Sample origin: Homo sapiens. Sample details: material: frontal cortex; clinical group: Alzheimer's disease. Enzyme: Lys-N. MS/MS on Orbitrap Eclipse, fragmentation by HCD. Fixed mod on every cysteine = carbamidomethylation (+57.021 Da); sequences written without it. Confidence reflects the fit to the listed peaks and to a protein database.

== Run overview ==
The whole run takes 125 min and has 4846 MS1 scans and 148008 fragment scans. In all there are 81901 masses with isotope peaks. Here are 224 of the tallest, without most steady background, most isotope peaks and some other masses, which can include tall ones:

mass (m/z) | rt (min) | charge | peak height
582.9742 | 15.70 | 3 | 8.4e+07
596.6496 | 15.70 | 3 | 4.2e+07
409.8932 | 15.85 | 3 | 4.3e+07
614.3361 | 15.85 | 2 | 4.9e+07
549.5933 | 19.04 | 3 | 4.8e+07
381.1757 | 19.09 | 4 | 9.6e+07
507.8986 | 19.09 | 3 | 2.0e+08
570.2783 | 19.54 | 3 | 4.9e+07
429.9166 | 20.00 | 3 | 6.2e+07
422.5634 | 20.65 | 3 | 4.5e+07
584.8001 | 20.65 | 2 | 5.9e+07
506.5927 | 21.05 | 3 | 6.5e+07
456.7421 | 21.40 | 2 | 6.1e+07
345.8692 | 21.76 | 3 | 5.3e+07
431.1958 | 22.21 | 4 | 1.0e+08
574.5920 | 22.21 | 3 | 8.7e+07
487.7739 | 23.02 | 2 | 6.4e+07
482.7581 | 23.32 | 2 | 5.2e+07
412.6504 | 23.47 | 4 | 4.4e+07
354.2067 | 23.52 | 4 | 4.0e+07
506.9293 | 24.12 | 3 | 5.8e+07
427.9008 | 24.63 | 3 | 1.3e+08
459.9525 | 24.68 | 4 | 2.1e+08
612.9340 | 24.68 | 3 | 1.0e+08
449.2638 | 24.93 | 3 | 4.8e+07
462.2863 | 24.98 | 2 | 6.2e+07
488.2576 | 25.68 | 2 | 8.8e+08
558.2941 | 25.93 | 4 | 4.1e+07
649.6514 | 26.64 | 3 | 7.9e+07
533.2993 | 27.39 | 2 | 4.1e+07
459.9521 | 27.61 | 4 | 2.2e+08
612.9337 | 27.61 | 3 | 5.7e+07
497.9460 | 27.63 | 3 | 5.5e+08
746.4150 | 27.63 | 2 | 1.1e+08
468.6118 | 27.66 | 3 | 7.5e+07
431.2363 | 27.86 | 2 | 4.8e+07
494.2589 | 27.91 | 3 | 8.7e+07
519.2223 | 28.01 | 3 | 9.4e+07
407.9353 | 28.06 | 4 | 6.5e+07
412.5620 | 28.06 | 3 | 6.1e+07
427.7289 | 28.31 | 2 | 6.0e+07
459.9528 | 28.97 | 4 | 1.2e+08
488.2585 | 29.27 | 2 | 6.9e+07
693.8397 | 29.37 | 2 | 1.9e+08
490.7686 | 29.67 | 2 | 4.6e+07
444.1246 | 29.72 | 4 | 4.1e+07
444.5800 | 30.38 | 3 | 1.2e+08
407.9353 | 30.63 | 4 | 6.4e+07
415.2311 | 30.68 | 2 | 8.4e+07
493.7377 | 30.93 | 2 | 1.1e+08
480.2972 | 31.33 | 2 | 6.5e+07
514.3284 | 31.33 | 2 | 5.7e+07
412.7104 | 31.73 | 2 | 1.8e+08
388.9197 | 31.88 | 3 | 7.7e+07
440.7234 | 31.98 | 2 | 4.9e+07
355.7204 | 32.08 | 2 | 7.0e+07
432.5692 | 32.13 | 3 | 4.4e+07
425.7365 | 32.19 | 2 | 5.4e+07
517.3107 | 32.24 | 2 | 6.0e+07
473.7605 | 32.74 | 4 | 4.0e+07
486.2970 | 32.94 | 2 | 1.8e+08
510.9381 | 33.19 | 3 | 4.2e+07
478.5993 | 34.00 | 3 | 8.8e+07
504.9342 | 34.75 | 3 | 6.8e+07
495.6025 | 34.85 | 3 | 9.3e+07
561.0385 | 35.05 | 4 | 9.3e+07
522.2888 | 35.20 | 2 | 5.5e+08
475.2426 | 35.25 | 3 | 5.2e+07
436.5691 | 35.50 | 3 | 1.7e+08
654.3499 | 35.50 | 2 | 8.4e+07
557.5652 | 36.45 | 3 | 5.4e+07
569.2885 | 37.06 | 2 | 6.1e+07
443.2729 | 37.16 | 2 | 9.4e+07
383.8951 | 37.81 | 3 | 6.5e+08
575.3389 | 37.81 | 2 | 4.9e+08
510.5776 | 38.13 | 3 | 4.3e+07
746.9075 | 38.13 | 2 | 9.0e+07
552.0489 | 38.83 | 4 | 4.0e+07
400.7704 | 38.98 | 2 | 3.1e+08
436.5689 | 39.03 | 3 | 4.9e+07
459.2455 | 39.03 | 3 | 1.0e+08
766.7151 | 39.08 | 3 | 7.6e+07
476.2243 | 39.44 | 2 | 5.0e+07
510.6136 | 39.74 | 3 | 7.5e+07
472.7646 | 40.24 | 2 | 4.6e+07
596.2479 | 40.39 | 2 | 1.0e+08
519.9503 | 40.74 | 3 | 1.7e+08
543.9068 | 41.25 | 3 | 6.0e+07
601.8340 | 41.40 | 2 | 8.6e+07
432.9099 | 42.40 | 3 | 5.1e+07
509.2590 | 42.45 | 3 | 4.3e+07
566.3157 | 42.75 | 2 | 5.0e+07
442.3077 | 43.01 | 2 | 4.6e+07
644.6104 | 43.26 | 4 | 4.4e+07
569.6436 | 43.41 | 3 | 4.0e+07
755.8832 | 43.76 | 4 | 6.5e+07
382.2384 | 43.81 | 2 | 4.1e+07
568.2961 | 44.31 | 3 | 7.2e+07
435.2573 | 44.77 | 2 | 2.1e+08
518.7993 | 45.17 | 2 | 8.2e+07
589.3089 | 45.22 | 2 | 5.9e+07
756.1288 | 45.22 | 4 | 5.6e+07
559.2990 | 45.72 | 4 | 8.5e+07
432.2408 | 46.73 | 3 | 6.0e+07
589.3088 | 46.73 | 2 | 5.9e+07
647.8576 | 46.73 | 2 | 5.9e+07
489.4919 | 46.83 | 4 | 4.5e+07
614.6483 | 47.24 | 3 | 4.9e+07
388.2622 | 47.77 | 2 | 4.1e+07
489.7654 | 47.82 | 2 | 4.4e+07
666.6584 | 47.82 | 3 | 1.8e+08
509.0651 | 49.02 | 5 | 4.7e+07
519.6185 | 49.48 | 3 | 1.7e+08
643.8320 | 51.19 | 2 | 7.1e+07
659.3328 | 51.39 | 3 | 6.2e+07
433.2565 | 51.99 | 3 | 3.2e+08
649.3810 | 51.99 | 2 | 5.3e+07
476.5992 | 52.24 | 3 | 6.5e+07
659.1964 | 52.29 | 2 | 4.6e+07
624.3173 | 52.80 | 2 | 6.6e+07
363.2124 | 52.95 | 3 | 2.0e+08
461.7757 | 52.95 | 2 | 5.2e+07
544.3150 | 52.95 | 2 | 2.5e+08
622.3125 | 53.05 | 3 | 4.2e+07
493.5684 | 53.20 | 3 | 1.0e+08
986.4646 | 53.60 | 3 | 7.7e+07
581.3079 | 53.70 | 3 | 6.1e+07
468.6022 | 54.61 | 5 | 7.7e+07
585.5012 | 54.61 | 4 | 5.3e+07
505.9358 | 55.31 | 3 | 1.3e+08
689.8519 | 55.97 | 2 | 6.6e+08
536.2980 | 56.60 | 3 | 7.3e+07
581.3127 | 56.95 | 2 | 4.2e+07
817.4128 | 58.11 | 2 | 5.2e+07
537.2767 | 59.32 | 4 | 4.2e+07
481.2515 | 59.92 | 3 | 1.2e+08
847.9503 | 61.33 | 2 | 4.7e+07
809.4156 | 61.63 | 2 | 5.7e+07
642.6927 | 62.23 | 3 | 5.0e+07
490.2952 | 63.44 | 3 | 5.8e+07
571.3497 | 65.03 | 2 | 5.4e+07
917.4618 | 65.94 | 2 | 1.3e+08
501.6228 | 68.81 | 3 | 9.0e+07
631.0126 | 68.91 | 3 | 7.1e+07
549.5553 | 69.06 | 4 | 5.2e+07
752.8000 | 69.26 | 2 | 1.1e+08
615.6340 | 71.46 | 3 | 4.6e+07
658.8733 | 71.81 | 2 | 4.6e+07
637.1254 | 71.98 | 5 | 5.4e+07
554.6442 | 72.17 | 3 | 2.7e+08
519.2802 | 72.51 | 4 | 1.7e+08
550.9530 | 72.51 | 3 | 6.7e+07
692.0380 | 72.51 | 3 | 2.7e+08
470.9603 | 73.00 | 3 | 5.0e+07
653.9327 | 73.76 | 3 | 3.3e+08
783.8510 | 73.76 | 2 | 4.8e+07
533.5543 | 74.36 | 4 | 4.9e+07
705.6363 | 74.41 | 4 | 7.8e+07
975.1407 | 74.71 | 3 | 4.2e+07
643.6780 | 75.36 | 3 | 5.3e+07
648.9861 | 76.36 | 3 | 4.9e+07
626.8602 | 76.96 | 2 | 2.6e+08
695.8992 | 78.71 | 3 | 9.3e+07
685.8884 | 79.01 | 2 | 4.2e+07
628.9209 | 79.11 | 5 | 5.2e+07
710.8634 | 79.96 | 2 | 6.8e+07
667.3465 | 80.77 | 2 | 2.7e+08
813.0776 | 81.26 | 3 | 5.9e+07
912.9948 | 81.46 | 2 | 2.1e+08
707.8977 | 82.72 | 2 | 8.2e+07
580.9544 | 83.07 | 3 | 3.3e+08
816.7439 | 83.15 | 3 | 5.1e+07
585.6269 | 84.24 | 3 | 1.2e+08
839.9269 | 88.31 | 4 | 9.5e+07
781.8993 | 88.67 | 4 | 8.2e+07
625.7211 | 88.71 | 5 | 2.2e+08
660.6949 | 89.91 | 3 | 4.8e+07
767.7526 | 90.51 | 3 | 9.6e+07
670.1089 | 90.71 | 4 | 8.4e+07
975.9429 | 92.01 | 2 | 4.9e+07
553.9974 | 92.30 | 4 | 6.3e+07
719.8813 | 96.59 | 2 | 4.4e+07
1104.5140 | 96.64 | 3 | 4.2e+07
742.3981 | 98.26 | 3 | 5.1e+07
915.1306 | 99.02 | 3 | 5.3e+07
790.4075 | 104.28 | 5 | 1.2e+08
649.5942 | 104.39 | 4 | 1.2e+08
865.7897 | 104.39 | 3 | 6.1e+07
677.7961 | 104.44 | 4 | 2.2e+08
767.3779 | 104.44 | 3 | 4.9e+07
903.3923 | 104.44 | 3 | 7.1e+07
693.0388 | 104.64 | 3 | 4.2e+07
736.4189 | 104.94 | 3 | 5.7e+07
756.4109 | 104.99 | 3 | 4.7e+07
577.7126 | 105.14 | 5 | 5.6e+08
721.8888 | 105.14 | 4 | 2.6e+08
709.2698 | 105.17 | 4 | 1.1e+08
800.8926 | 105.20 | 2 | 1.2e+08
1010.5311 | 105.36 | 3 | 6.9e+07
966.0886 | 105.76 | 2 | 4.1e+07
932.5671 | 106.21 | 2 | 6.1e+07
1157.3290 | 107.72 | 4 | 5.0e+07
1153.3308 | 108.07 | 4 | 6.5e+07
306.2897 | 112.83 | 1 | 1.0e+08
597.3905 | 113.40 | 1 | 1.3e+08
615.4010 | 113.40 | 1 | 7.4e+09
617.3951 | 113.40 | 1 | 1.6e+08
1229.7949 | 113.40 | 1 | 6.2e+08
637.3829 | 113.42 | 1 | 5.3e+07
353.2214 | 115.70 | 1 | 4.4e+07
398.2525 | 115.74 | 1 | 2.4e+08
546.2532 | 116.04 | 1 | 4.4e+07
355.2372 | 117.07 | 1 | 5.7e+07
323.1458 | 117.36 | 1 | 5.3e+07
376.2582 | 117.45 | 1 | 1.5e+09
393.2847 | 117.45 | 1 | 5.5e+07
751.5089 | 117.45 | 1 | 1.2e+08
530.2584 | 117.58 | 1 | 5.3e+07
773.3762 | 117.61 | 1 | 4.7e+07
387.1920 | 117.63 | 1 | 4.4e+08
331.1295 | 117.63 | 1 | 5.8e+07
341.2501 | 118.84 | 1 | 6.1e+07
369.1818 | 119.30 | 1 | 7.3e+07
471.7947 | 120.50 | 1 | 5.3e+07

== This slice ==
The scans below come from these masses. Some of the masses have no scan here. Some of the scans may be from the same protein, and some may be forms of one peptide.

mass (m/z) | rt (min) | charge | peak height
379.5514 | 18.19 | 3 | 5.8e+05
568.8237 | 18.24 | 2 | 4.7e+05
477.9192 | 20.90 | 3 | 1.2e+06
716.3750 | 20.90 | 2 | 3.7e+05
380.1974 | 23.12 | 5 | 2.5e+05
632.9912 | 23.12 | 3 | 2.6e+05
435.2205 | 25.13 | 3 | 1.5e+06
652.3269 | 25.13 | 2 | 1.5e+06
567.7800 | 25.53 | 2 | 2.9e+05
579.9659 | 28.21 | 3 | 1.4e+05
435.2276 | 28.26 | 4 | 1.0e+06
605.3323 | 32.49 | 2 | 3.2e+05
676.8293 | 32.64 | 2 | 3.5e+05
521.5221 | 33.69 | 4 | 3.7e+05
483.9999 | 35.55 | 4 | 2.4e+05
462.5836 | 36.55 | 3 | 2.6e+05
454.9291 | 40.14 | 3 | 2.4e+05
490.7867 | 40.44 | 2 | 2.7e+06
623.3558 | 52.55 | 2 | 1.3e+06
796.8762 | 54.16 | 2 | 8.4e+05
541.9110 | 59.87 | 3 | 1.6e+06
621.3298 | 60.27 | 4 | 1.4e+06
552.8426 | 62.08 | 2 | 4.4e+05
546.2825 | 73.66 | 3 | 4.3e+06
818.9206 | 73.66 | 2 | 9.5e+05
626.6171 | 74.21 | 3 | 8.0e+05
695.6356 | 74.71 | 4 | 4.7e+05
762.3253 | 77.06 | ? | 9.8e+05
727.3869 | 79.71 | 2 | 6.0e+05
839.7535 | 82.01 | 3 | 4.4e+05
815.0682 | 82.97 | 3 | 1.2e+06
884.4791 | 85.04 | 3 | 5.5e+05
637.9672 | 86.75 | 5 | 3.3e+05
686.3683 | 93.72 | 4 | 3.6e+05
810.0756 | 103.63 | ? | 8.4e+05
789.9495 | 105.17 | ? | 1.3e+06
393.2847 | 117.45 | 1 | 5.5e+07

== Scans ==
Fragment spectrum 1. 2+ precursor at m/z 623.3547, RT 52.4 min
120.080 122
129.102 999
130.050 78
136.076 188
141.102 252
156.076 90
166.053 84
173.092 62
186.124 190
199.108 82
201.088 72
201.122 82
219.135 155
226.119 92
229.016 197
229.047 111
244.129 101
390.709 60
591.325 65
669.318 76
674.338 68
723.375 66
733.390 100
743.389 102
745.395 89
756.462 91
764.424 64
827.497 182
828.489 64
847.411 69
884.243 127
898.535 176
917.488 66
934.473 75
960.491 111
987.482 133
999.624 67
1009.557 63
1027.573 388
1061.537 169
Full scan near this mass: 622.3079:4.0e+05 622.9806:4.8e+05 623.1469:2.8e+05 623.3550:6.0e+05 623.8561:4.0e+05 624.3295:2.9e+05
Best hit: KLLATQTAAELS 90%
Source protein: Isoform 2 of NADH dehydrogenase [ubiquinone] flavoprotein 3, mitochondrial (NDUFV3, P56181-2)
Explained peaks:
  219.135 y2
  756.462 b7
  827.497 b8
  898.535 b9
  1027.573 b10
  201.122 y2-H2O
  1009.557 b10-H2O
  226.119 int. TAA-H2O
  244.129 int. TAA

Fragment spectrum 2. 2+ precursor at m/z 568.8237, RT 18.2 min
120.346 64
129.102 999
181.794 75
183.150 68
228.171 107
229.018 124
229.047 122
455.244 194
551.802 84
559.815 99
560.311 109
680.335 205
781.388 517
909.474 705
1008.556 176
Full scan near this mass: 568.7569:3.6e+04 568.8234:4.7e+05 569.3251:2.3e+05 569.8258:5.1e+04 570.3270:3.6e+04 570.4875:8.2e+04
Best hit: KVKTIYRND 95%
Source protein: Ras-related protein Rab-3A (RAB3A, P20336)
Explained peaks:
  680.335 y5
  781.388 y6
  909.474 y7
  455.244 y7^2
  1008.556 y8
  228.171 b2
  559.815 precursor-H2O^2
  560.311 precursor-NH3^2

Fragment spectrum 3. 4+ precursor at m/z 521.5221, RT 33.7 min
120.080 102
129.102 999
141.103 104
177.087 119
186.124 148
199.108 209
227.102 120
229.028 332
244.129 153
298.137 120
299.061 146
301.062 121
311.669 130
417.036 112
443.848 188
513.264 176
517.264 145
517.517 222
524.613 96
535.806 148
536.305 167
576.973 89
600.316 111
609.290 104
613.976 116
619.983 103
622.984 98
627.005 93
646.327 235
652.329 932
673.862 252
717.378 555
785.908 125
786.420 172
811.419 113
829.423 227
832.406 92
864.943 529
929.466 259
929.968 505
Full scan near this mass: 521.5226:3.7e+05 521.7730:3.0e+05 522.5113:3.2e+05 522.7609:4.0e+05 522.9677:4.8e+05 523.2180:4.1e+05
Best hit: KPEASHSFENRAPRVTVSA 99%
Source protein: Isoform 2 of NADH dehydrogenase [ubiquinone] flavoprotein 3, mitochondrial (NDUFV3, P56181-2)
Explained peaks:
  177.087 y2
  535.806 y10^2
  673.862 y12^2
  717.378 y13^2
  785.908 y14^2
  829.423 y15^2
  864.943 y16^2
  929.466 y17^2
  619.983 y17^3
  652.329 y18^3
  513.264 b5
  517.264 precursor-NH3^4
  199.108 int. PE-CO
  227.102 int. PE
  298.137 int. PEA
  120.080 imm F
  517.517 precursor-NH3^4 iso1
  536.305 y10^2 iso1
  929.968 y17^2 iso1

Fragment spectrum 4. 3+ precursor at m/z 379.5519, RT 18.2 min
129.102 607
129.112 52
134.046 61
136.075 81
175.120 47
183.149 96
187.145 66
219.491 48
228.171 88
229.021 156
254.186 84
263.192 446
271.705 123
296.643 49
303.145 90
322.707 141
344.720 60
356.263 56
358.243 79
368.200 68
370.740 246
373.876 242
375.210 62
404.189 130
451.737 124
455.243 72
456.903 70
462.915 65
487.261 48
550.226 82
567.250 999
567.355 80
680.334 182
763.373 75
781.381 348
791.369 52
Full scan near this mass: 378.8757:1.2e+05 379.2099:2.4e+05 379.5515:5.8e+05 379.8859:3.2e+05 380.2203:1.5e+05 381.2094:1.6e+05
The same neutral mass as scan 2, at another charge and at about the same time. The peaks in common include scan 2's b2, y5, y6 and y7^2.
Best hit: KVKTIYRND 99%
Source protein: Ras-related protein Rab-3A (RAB3A, P20336)
Explained peaks:
  134.046 y1
  404.189 y3
  567.250 y4
  680.334 y5
  781.381 y6
  455.243 y7^2
  228.171 b2
  356.263 b3
  550.226 y4-NH3
  763.373 y6-H2O
  373.876 precursor-NH3^3
  129.112 imm R
  136.075 imm Y

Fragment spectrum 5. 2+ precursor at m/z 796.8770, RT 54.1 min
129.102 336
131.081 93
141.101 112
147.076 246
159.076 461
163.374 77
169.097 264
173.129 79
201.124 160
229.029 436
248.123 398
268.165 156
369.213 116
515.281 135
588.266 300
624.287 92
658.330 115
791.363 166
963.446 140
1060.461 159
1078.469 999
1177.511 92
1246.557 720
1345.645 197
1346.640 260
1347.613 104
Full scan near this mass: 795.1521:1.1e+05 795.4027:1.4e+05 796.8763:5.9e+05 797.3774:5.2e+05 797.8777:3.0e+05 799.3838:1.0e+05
Best hit: KMSESLDTADPAVTGA 90%
Source protein: Ras-related protein Rab-3A (RAB3A, P20336)
Explained peaks:
  147.076 y2
  248.123 y3
  515.281 y6
  791.363 b7
  963.446 b9
  1078.469 b10
  588.266 b11^2
  1246.557 b12
  1345.645 b13
  658.330 b6-H2O
  1060.461 b10-H2O
  131.081 int. TG-CO
  141.101 int. PA-CO
  159.076 int. TG
  169.097 int. PA
  173.129 int. SL-CO
  201.124 int. SL
  268.165 int. PAV
  369.213 int. PAVT
  1346.640 b13 iso1

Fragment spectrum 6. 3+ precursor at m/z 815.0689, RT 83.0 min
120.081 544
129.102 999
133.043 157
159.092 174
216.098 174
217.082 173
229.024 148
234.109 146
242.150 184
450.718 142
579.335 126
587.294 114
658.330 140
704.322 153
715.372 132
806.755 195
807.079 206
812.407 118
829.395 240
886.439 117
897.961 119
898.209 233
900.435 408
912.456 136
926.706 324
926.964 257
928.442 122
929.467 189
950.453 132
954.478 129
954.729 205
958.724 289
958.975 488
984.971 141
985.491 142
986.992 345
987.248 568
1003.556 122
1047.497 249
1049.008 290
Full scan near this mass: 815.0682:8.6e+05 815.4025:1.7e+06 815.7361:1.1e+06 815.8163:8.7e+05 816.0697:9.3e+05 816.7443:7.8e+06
Best hit: KNWSAAGNAFCQAAQLHLQLQS 90%
Source protein: Alpha-soluble NSF attachment protein (NAPA, P54920)
Explained peaks:
  234.109 y2
  587.294 b5
  658.330 b6
  829.395 b8
  900.435 b9
  450.718 b9^2
  1047.497 b10
  928.442 b17^2
  984.971 b18^2
  1049.008 b19^2
  216.098 y2-H2O
  217.082 y2-NH3
  120.081 imm F
  133.043 imm C(cam)
  159.092 imm W

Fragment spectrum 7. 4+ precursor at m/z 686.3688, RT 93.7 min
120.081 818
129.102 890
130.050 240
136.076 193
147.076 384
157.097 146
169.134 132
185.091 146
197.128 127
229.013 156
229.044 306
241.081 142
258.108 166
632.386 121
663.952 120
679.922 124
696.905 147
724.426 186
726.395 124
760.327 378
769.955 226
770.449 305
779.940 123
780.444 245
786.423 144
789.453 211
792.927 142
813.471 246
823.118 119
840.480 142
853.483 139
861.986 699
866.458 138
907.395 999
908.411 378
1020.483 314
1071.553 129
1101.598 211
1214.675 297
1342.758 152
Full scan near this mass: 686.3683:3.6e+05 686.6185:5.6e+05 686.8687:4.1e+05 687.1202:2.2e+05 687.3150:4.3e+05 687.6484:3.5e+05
Best hit: KEGCEVGFIPSPVKLDSLRLLQEQ 90%
Source protein: Voltage-dependent L-type calcium channel subunit beta-1 (CACNB1, Q02641)
Explained peaks:
  147.076 y1
  1101.598 y9
  1214.675 y10
  1342.758 y11
  769.955 y13^2
  813.471 y14^2
  861.986 y15^2
  760.327 b7
  907.395 b8
  1020.483 b9
  780.444 b21^3
  823.118 b22^3
  130.050 y1-NH3
  258.108 y2-H2O
  853.483 y15-NH3^2
  129.102 int. VG-CO
  157.097 int. VG
  169.134 int. PV-CO
  185.091 int. PS
  197.128 int. PV
  120.081 imm F

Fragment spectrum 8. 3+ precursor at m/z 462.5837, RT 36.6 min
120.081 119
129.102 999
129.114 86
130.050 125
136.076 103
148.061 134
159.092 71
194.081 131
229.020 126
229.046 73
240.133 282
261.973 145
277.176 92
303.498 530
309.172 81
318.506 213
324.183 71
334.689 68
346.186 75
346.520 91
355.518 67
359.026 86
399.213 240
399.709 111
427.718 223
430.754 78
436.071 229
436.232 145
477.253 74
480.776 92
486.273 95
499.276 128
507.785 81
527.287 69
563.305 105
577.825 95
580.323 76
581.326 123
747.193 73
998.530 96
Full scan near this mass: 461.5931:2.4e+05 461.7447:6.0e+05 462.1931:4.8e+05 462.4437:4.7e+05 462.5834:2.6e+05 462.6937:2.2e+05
Best hit: KEAERQALAQLE 90%
Source protein: Voltage-dependent L-type calcium channel subunit beta-1 (CACNB1, Q02641)
Explained peaks:
  148.061 y1
  499.276 b9^2
  563.305 b10^2
  130.050 y1-H2O
  240.133 b2-H2O
  129.114 imm R

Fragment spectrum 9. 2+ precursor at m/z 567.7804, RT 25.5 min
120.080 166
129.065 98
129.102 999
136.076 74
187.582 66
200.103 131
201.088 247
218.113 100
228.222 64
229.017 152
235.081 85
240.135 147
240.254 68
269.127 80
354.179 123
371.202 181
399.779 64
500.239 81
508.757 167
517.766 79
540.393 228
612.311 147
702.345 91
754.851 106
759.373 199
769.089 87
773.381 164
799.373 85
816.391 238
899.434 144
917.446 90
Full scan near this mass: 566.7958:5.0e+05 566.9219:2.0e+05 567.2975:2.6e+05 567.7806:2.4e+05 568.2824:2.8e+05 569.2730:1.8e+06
Best hit: KQNPSGFGTQA 99%
Source protein: UDP-glucose 4-epimerase (GALE, Q14376)
Explained peaks:
  218.113 y2
  371.202 b3
  612.311 b6
  759.373 b7
  816.391 b8
  917.446 b9
  200.103 y2-H2O
  201.088 y2-NH3
  240.135 b2-NH3
  354.179 b3-NH3
  799.373 b8-NH3
  899.434 b9-H2O
  120.080 imm F

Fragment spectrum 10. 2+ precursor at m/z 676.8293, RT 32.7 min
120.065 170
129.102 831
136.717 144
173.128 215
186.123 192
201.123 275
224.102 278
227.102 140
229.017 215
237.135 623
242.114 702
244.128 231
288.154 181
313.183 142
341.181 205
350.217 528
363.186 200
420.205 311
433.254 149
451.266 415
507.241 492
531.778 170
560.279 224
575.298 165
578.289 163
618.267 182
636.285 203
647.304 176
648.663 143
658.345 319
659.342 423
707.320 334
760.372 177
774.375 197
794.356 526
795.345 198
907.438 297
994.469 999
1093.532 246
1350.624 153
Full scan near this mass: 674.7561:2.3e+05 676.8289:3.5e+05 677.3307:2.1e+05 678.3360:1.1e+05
Best hit: ASTVSLSAESGKSE 99%
Source protein: Isoform 2 of NADH dehydrogenase [ubiquinone] flavoprotein 3, mitochondrial (NDUFV3, P56181-2) (or a close relative)
Explained peaks:
  363.186 y3
  420.205 y4
  507.241 y5
  636.285 y6
  707.320 y7
  794.356 y8
  907.438 y9
  994.469 y10
  1093.532 y11
  618.267 y6-H2O
  242.114 b3-H2O
  341.181 b4-H2O
  288.154 int. STV

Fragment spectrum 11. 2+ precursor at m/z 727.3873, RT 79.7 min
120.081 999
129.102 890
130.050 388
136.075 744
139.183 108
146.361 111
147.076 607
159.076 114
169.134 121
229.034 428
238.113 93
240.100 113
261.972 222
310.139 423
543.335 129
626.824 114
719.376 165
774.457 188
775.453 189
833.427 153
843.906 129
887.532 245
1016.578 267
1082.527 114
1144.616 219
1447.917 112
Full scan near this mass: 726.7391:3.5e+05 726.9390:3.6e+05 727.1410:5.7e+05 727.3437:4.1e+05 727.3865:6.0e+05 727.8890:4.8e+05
Best hit: KVAGYAALLEQYQ 90%
Source protein: Alpha-soluble NSF attachment protein (NAPA, P54920)
Explained peaks:
  147.076 y1
  310.139 y2
  774.457 b8
  887.532 b9
  1016.578 b10
  130.050 y1-NH3
  136.075 imm Y

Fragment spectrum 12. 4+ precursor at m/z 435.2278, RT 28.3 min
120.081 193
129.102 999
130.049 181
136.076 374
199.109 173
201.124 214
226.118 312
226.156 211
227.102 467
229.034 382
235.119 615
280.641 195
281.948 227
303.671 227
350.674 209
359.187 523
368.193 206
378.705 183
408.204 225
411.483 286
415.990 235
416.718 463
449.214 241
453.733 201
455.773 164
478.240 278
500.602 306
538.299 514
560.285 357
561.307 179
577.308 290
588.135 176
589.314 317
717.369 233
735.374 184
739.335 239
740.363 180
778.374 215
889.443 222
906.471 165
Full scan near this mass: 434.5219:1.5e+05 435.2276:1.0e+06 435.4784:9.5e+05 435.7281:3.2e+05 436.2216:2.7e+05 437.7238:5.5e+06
Best hit: KPHVDITDPEKPHQP 90%
Source protein: Isoform 2 of NADH dehydrogenase [ubiquinone] flavoprotein 3, mitochondrial (NDUFV3, P56181-2)
Explained peaks:
  478.240 y4
  303.671 y5^2
  735.374 y6
  368.193 y6^2
  416.718 y7^2
  226.156 b2
  577.308 b5
  906.471 b8
  453.733 b8^2
  226.118 y2-H2O
  227.102 y2-NH3
  589.314 y5-NH3
  717.369 y6-H2O
  359.187 y6-H2O^2
  408.204 y7-NH3^2
  560.285 b5-NH3
  280.641 b5-NH3^2
  889.443 b8-NH3
  235.119 int. PH
  449.214 int. PHVD

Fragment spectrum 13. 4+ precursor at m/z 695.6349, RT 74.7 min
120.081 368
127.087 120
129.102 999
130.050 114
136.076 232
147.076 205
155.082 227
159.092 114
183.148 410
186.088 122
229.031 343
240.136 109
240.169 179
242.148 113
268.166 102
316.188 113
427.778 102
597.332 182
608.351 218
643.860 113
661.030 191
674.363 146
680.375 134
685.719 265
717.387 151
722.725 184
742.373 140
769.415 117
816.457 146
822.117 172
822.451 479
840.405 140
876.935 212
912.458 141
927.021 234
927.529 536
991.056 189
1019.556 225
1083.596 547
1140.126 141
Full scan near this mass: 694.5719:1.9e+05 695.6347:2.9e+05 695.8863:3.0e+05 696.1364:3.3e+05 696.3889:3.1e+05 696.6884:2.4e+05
Best hit: KKLGLVGWVQNTDRGTVQGQLQGPIS 90%
Source protein: Acylphosphatase-1 (ACYP1, P07311)
Explained peaks:
  316.188 y3
  129.102 b2^2
  927.021 b17^2
  991.056 b18^2
  661.030 b18^3
  1019.556 b19^2
  1083.596 b20^2
  722.725 b20^3
  1140.126 b21^2
  822.117 b23^3
  597.332 y6-NH3
  240.169 b2-NH3
  268.166 int. GPI
  159.092 imm W
  822.451 b23^3 iso1

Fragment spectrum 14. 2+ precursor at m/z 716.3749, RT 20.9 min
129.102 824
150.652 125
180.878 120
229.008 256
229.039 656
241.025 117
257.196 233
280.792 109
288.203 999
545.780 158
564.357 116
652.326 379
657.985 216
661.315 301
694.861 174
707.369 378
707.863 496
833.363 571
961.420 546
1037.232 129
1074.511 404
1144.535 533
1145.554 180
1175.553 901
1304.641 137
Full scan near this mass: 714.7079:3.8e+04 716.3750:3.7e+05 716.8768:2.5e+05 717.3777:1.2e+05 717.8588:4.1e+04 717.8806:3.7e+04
Best hit: KKTIQGDEEDLR 99%
Source protein: Alpha-soluble NSF attachment protein (NAPA, P54920)
Explained peaks:
  288.203 y2
  661.315 y5
  833.363 y7
  961.420 y8
  1074.511 y9
  1175.553 y10
  652.326 y11^2
  257.196 b2
  1144.535 b10
  707.369 precursor-H2O^2
  707.863 precursor-NH3^2

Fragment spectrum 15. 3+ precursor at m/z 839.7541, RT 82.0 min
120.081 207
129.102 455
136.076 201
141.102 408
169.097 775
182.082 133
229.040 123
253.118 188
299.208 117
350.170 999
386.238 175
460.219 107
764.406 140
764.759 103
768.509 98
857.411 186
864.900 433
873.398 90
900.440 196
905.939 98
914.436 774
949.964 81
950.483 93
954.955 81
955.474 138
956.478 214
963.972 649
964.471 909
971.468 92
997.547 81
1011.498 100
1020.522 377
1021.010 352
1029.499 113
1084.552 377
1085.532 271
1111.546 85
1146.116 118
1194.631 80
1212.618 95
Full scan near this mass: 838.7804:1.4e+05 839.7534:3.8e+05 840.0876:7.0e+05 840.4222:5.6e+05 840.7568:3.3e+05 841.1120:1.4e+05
Best hit: KAVSPENMVTFSENHGVVIQPAY 99%
Source protein: OX-2 membrane glycoprotein (CD200, P41217)
Explained peaks:
  182.082 y1
  253.118 y2
  350.170 y3
  299.208 b3
  386.238 b4
  857.411 b8
  956.478 b9
  864.900 b16^2
  914.436 b17^2
  963.972 b18^2
  1020.522 b19^2
  1084.552 b20^2
  460.219 y4-H2O
  141.102 b3-H2O^2
  905.939 b17-NH3^2
  954.955 b18-H2O^2
  955.474 b18-NH3^2
  1011.498 b19-H2O^2
  169.097 int. PA
  120.081 imm F
  136.076 imm Y
  964.471 b18^2 iso1

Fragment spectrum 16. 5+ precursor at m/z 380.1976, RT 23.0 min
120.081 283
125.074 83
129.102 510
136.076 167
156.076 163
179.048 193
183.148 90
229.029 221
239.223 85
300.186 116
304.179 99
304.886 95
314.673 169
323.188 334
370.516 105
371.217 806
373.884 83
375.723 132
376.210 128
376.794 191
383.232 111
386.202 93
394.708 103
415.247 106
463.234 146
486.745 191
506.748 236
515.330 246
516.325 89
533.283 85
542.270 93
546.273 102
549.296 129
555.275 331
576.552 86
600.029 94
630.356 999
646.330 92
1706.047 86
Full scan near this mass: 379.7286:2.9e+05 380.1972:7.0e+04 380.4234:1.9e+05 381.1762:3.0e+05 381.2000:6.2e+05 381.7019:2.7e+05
Best hit: KFRMPQPSSGRESPRH 90%
Source protein: Isoform 2 of NADH dehydrogenase [ubiquinone] flavoprotein 3, mitochondrial (NDUFV3, P56181-2) (or a close relative)
Explained peaks:
  156.076 y1
  463.234 y8^2
  506.748 y9^2
  555.275 y10^2
  370.516 y10^3
  546.273 y10-H2O^2
  415.247 b3-NH3
  386.202 b6-NH3^2
  376.794 precursor-NH3^5
  120.081 imm F

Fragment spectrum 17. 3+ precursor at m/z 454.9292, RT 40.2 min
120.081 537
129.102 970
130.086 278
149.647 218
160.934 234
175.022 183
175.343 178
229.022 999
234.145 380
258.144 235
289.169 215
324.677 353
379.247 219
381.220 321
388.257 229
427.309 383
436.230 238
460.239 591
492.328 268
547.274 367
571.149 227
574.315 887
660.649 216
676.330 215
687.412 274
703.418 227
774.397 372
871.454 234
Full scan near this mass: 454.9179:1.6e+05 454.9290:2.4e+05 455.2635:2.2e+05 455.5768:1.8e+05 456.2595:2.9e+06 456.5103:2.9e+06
Best hit: KIHIPGGLSPESK 99%
Source protein: Selenocysteine-specific elongation factor (EEFSEC, P57772)
Explained peaks:
  234.145 y2
  460.239 y4
  547.274 y5
  774.397 y8
  871.454 y9
  436.230 y9^2
  379.247 b3
  492.328 b4
  703.418 b7
  129.102 y1-H2O
  130.086 y1-NH3
  258.144 int. GLS

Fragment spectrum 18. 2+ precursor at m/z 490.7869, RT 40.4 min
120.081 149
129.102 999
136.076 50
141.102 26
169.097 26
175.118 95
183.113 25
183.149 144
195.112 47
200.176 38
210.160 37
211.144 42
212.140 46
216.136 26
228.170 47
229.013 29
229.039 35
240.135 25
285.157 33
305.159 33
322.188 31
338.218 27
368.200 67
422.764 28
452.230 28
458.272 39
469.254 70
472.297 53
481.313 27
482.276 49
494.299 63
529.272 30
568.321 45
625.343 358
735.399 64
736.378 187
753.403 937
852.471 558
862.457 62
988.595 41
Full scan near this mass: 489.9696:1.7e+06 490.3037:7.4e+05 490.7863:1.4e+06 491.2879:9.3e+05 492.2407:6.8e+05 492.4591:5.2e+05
Best hit: KVQGVFFR 99%
Source protein: Acylphosphatase-1 (ACYP1, P07311)
Explained peaks:
  175.118 y1
  322.188 y2
  469.254 y3
  568.321 y4
  625.343 y5
  753.403 y6
  852.471 y7
  228.170 b2
  305.159 y2-NH3
  452.230 y3-NH3
  736.378 y6-NH3
  210.160 b2-H2O
  211.144 b2-NH3
  338.218 b3-H2O
  200.176 a2
  482.276 precursor-NH3^2
  285.157 int. VQG
  120.081 imm F

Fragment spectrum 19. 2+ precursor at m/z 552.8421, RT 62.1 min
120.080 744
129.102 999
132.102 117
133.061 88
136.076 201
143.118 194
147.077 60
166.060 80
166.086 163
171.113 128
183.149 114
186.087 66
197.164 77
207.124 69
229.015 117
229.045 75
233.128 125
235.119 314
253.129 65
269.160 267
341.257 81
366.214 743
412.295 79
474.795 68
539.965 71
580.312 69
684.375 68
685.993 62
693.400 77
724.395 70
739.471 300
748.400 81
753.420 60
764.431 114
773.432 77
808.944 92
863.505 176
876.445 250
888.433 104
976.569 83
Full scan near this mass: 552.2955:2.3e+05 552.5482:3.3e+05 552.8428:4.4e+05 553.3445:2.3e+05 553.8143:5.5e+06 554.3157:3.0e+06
Best hit: KLVAIVDPHI 99%
Source protein: Neutral alpha-glucosidase AB (GANAB, Q14697)
Explained peaks:
  132.102 y1
  269.160 y2
  366.214 y3
  580.312 y5
  693.400 y6
  764.431 y7
  863.505 y8
  976.569 y9
  341.257 b3
  412.295 b4
  739.471 b7

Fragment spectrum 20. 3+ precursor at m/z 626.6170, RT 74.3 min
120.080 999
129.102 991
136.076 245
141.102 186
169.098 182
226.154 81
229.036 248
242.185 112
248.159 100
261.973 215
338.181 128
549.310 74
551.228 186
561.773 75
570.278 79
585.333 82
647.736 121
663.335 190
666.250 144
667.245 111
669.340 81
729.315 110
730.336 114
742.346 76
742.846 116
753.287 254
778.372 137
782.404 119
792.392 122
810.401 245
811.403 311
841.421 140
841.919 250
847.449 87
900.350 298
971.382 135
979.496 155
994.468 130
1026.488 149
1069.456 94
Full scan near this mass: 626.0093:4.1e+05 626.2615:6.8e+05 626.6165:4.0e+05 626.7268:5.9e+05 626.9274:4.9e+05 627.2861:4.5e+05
Best hit: KYEELFPAFSDSREC 99%
Source protein: Alpha-soluble NSF attachment protein (NAPA, P54920)
Explained peaks:
  551.228 y4
  666.250 y5
  753.287 y6
  900.350 y7
  971.382 y8
  729.315 y12^2
  663.335 b5
  810.401 b6
  792.392 b6-H2O
  782.404 a6
  120.080 imm F
  136.076 imm Y

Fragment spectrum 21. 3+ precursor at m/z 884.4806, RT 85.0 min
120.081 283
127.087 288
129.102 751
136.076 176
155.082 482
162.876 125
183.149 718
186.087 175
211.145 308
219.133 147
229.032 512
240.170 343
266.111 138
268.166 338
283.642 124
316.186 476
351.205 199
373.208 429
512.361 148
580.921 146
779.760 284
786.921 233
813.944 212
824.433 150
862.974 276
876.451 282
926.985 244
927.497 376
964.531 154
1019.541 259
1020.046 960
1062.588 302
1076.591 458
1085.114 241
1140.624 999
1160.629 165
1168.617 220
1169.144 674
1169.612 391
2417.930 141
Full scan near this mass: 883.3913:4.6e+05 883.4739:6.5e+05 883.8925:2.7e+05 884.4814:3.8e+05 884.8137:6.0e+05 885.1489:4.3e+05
Relative to scan 13, the neutral mass is about 128.09 Da lighter. Shared peaks include that scan's y3. Shifted by that mass, divided by the ion's charge: that scan's b17^2 to 862.974 (b16^2 here), b20^2 to 1019.541 (b19^2 here).
Best hit: KLGLVGWVQNTDRGTVQGQLQGPIS 60%
Source protein: Acylphosphatase-1 (ACYP1, P07311), if the peptide is right
Explained peaks:
  219.133 y2
  316.186 y3
  373.208 y4
  927.497 y9
  862.974 b16^2
  1019.541 b19^2
  1168.617 b22^2

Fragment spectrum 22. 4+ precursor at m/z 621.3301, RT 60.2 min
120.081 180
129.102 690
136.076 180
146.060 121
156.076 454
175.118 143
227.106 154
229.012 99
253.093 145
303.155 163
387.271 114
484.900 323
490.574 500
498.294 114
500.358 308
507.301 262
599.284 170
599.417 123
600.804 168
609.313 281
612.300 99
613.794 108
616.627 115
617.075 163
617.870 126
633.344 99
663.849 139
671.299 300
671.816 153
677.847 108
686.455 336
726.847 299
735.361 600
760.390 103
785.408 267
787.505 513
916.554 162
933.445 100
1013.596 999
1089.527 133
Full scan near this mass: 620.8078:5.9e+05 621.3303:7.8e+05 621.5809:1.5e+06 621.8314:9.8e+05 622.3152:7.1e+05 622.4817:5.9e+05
Best hit: KGSPESRLSFQHDPETSVLVLR 99%
Source protein: Neutral alpha-glucosidase AB (GANAB, Q14697)
Explained peaks:
  175.118 y1
  387.271 y3
  500.358 y4
  599.417 y5
  686.455 y6
  787.505 y7
  916.554 y8
  1013.596 y9
  507.301 y9^2
  633.344 y11^2
  785.408 y21^3
  609.313 b11^2
  677.847 b12^2
  735.361 b13^2
  490.574 b13^3
  498.294 y9-H2O^2
  600.804 b11-NH3^2
  726.847 b13-NH3^2
  933.445 b17-H2O^2
  1089.527 b20-NH3^2
  617.075 precursor-NH3^4
  253.093 int. HD
  120.081 imm F

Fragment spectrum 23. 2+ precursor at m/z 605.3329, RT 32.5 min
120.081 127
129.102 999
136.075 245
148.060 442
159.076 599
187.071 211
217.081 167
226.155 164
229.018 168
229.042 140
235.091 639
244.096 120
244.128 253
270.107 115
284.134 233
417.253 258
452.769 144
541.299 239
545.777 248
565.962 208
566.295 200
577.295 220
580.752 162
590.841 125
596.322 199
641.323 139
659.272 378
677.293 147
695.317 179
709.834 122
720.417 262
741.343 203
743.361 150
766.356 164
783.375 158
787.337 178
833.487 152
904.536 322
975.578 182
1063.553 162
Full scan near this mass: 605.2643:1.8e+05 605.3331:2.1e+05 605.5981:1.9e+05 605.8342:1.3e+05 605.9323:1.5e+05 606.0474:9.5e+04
Best hit: KHLNVQIAASE 98%
Source protein: Voltage-dependent L-type calcium channel subunit beta-1 (CACNB1, Q02641)
Explained peaks:
  148.060 y1
  235.091 y2
  720.417 b6
  833.487 b7
  417.253 b7^2
  904.536 b8
  452.769 b8^2
  975.578 b9
  217.081 y2-H2O
  1063.553 y10-H2O
  596.322 precursor-H2O^2

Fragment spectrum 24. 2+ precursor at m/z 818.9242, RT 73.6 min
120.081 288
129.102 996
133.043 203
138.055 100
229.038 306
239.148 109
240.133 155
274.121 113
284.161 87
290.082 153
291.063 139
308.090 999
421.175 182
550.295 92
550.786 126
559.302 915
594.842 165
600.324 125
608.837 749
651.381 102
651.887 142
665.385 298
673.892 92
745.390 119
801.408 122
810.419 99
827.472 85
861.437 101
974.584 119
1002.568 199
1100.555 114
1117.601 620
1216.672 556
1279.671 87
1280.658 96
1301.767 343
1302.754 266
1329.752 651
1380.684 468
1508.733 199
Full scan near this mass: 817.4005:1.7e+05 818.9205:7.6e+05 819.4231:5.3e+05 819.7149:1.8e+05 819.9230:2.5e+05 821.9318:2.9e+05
Best hit: KQTFERLVDVICE 99%
Source protein: Ras-related protein Rab-3A (RAB3A, P20336)
Explained peaks:
  308.090 y2
  421.175 y3
  1380.684 y11
  1508.733 y12
  1002.568 b8
  1117.601 b9
  559.302 b9^2
  1216.672 b10
  608.837 b10^2
  1329.752 b11
  665.385 b11^2
  745.390 b12^2
  290.082 y2-H2O
  239.148 b2-H2O
  240.133 b2-NH3
  550.295 b9-H2O^2
  550.786 b9-NH3^2
  600.324 b10-NH3^2
  810.419 precursor-NH3^2
  274.121 int. IC
  120.081 imm F
  133.043 imm C(cam)

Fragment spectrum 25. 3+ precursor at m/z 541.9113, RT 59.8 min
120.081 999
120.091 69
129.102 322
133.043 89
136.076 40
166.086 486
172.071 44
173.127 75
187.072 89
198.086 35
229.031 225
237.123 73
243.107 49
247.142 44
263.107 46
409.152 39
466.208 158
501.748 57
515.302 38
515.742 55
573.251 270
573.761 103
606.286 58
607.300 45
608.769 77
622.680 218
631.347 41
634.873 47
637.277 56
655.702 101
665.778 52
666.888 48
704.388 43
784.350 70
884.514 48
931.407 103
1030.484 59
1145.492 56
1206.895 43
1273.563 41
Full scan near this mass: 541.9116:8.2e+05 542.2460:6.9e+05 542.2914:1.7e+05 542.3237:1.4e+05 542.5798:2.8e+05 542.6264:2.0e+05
Best hit: KHDAATCFVDAGNAF 99%
Source protein: Alpha-soluble NSF attachment protein (NAPA, P54920)
Explained peaks:
  166.086 y1
  237.123 y2
  784.350 b7
  931.407 b8
  466.208 b8^2
  1030.484 b9
  515.742 b9^2
  1145.492 b10
  573.251 b10^2
  608.769 b11^2
  1273.563 b12
  637.277 b12^2
  172.071 int. GN
  187.072 int. DA
  243.107 int. AGN
  247.142 int. FV
  409.152 int. TCF
  120.081 imm F
  133.043 imm C(cam)

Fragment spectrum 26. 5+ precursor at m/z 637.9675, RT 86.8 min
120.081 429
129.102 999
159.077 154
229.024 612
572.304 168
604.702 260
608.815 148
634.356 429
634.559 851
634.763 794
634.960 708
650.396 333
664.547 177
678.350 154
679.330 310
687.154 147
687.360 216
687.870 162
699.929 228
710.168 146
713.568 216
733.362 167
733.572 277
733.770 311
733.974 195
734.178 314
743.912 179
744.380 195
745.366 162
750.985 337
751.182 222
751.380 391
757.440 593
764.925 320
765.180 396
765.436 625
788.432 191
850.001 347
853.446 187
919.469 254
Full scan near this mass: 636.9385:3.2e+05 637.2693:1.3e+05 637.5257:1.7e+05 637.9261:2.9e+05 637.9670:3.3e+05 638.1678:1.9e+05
Best hit: KGQICRVTTVTEIGKDVIGLRISPLQFR isolated at M+1 60%
Source protein: Coatomer subunit alpha (COPA, P53621), if the peptide is right
Explained peaks:
  650.396 y11^2
  699.929 y12^2
  757.440 y13^2
  850.001 y15^2
  604.702 y16^3
  687.360 b12^2
  678.350 b12-H2O^2
  634.356 precursor-NH3^5
  120.081 imm F
  634.559 precursor-NH3^5 iso1
  634.763 precursor-NH3^5 iso2
  634.960 precursor-NH3^5 iso3

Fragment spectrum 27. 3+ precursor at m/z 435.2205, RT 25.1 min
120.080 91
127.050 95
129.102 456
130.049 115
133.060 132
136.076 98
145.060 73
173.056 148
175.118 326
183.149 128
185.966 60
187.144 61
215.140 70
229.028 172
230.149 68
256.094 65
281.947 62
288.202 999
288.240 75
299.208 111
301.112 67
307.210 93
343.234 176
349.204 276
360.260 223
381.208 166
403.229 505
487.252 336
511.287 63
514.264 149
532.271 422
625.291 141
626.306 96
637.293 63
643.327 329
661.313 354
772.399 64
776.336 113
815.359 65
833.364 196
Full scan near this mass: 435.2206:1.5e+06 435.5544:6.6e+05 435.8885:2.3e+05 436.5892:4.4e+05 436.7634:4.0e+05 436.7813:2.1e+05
Compared with scan 14, this peptide measures about 128.10 Da lighter. Shared peaks include that scan's y2, y5 and y7.
Best hit: KTIQGDEEDLR 99%
Source protein: Alpha-soluble NSF attachment protein (NAPA, P54920)
Explained peaks:
  175.118 y1
  288.202 y2
  403.229 y3
  532.271 y4
  661.313 y5
  776.336 y6
  833.364 y7
  230.149 b2
  343.234 b3
  514.264 y4-H2O
  815.359 y7-H2O
  511.287 b5-NH3
  626.306 b6-NH3
  145.060 int. GD-CO
  173.056 int. GD
  187.144 int. TI-CO
  215.140 int. TI
  301.112 int. QGD

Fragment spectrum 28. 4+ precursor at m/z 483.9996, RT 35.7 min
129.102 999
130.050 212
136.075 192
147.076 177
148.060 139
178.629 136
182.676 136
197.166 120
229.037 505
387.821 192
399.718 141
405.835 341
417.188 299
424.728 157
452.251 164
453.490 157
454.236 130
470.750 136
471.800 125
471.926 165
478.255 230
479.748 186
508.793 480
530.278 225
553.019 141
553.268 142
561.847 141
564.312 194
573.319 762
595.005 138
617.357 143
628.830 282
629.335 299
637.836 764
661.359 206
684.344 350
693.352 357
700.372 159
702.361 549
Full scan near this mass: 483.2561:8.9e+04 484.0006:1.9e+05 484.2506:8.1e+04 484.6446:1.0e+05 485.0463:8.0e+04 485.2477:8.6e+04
Best hit: KQCLEEELKSRRDLE 99%
Source protein: Rho guanine nucleotide exchange factor 6 (ARHGEF6, Q15052)
Explained peaks:
  148.060 y1
  452.251 y7^2
  508.793 y8^2
  573.319 y9^2
  637.836 y10^2
  702.361 y11^2
  417.188 b3
  530.278 b4
  130.050 y1-H2O
  564.312 y9-H2O^2
  628.830 y10-H2O^2
  693.352 y11-H2O^2
  479.748 precursor-NH3^4
  629.335 y10-H2O^2 iso1

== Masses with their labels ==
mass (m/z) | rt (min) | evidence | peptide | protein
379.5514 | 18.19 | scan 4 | KVKTIYRND | RAB3A
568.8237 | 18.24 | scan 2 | KVKTIYRND | RAB3A
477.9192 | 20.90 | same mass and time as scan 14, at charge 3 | KKTIQGDEEDLR | NAPA
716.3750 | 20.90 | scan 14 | KKTIQGDEEDLR | NAPA
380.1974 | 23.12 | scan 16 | KFRMPQPSSGRESPRH | NDUFV3 (or a close relative)
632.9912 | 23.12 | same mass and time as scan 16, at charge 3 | KFRMPQPSSGRESPRH | NDUFV3 (or a close relative)
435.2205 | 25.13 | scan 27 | KTIQGDEEDLR | NAPA
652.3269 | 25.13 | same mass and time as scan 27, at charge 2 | KTIQGDEEDLR | NAPA
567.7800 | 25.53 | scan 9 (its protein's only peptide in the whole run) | KQNPSGFGTQA | GALE (rests on one peptide)
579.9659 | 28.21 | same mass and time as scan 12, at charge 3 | KPHVDITDPEKPHQP | NDUFV3
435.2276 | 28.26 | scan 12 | KPHVDITDPEKPHQP | NDUFV3
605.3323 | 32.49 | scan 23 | KHLNVQIAASE | CACNB1
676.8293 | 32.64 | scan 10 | ASTVSLSAESGKSE | NDUFV3 (or a close relative)
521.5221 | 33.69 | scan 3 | KPEASHSFENRAPRVTVSA | NDUFV3
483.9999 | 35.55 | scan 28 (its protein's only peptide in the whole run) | KQCLEEELKSRRDLE | ARHGEF6 (rests on one peptide)
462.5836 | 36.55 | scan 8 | KEAERQALAQLE | CACNB1
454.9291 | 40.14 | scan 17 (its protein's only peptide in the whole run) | KIHIPGGLSPESK | EEFSEC (rests on one peptide)
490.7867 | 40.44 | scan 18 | KVQGVFFR | ACYP1
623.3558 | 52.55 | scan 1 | KLLATQTAAELS | NDUFV3
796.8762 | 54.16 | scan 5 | KMSESLDTADPAVTGA | RAB3A
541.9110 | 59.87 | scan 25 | KHDAATCFVDAGNAF | NAPA
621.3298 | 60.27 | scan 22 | KGSPESRLSFQHDPETSVLVLR | GANAB
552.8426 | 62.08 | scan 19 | KLVAIVDPHI | GANAB
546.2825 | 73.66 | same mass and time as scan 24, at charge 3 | KQTFERLVDVICE | RAB3A
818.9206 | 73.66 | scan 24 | KQTFERLVDVICE | RAB3A
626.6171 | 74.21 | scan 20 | KYEELFPAFSDSREC | NAPA
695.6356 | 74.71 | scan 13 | KKLGLVGWVQNTDRGTVQGQLQGPIS | ACYP1
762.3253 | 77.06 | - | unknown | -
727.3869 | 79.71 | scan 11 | KVAGYAALLEQYQ | NAPA
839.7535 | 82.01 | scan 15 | KAVSPENMVTFSENHGVVIQPAY | CD200
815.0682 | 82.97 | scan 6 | KNWSAAGNAFCQAAQLHLQLQS | NAPA
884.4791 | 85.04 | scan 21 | KLGLVGWVQNTDRGTVQGQLQGPIS (uncertain) | ACYP1, if the peptide is right
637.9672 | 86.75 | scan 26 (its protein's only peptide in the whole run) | KGQICRVTTVTEIGKDVIGLRISPLQFR isolated at M+1 (uncertain) | COPA, if the peptide is right (rests on one peptide)
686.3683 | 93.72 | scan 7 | KEGCEVGFIPSPVKLDSLRLLQEQ | CACNB1
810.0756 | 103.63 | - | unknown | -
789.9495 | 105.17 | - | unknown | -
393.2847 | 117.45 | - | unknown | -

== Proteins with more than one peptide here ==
- Scans 1, 3, 10, 12 and 16: 5 peptides of Isoform 2 of NADH dehydrogenase [ubiquinone] flavoprotein 3, mitochondrial (NDUFV3, P56181-2). These scans cover residues 29-42, 66-77, 187-205, 213-227 and 458-473 of its 473 residues. 2 of the peptides could also come from a close relative.
- Scans 2, 4, 5 and 24: 3 peptides of Ras-related protein Rab-3A (RAB3A, P20336). These scans cover residues 60-68 and 173-201 of its 220 residues.
- Scans 6, 11, 14, 20, 25 and 27: 6 peptides of Alpha-soluble NSF attachment protein (NAPA, P54920). These scans cover residues 56-92, 167-179, 227-241 and 284-295 of its 295 residues.
- Scans 7, 8 and 23: 3 peptides of Voltage-dependent L-type calcium channel subunit beta-1 (CACNB1, Q02641). These scans cover residues 83-94, 151-174 and 365-375 of its 598 residues.
- Scans 13 and 18: 2 peptides of Acylphosphatase-1 (ACYP1, P07311). These scans cover residues 17-24 and 32-57 of its 99 residues. Scan 21 may belong here too.
- Scans 19 and 22: 2 peptides of Neutral alpha-glucosidase AB (GANAB, Q14697). These scans cover residues 462-471 and 908-929 of its 944 residues.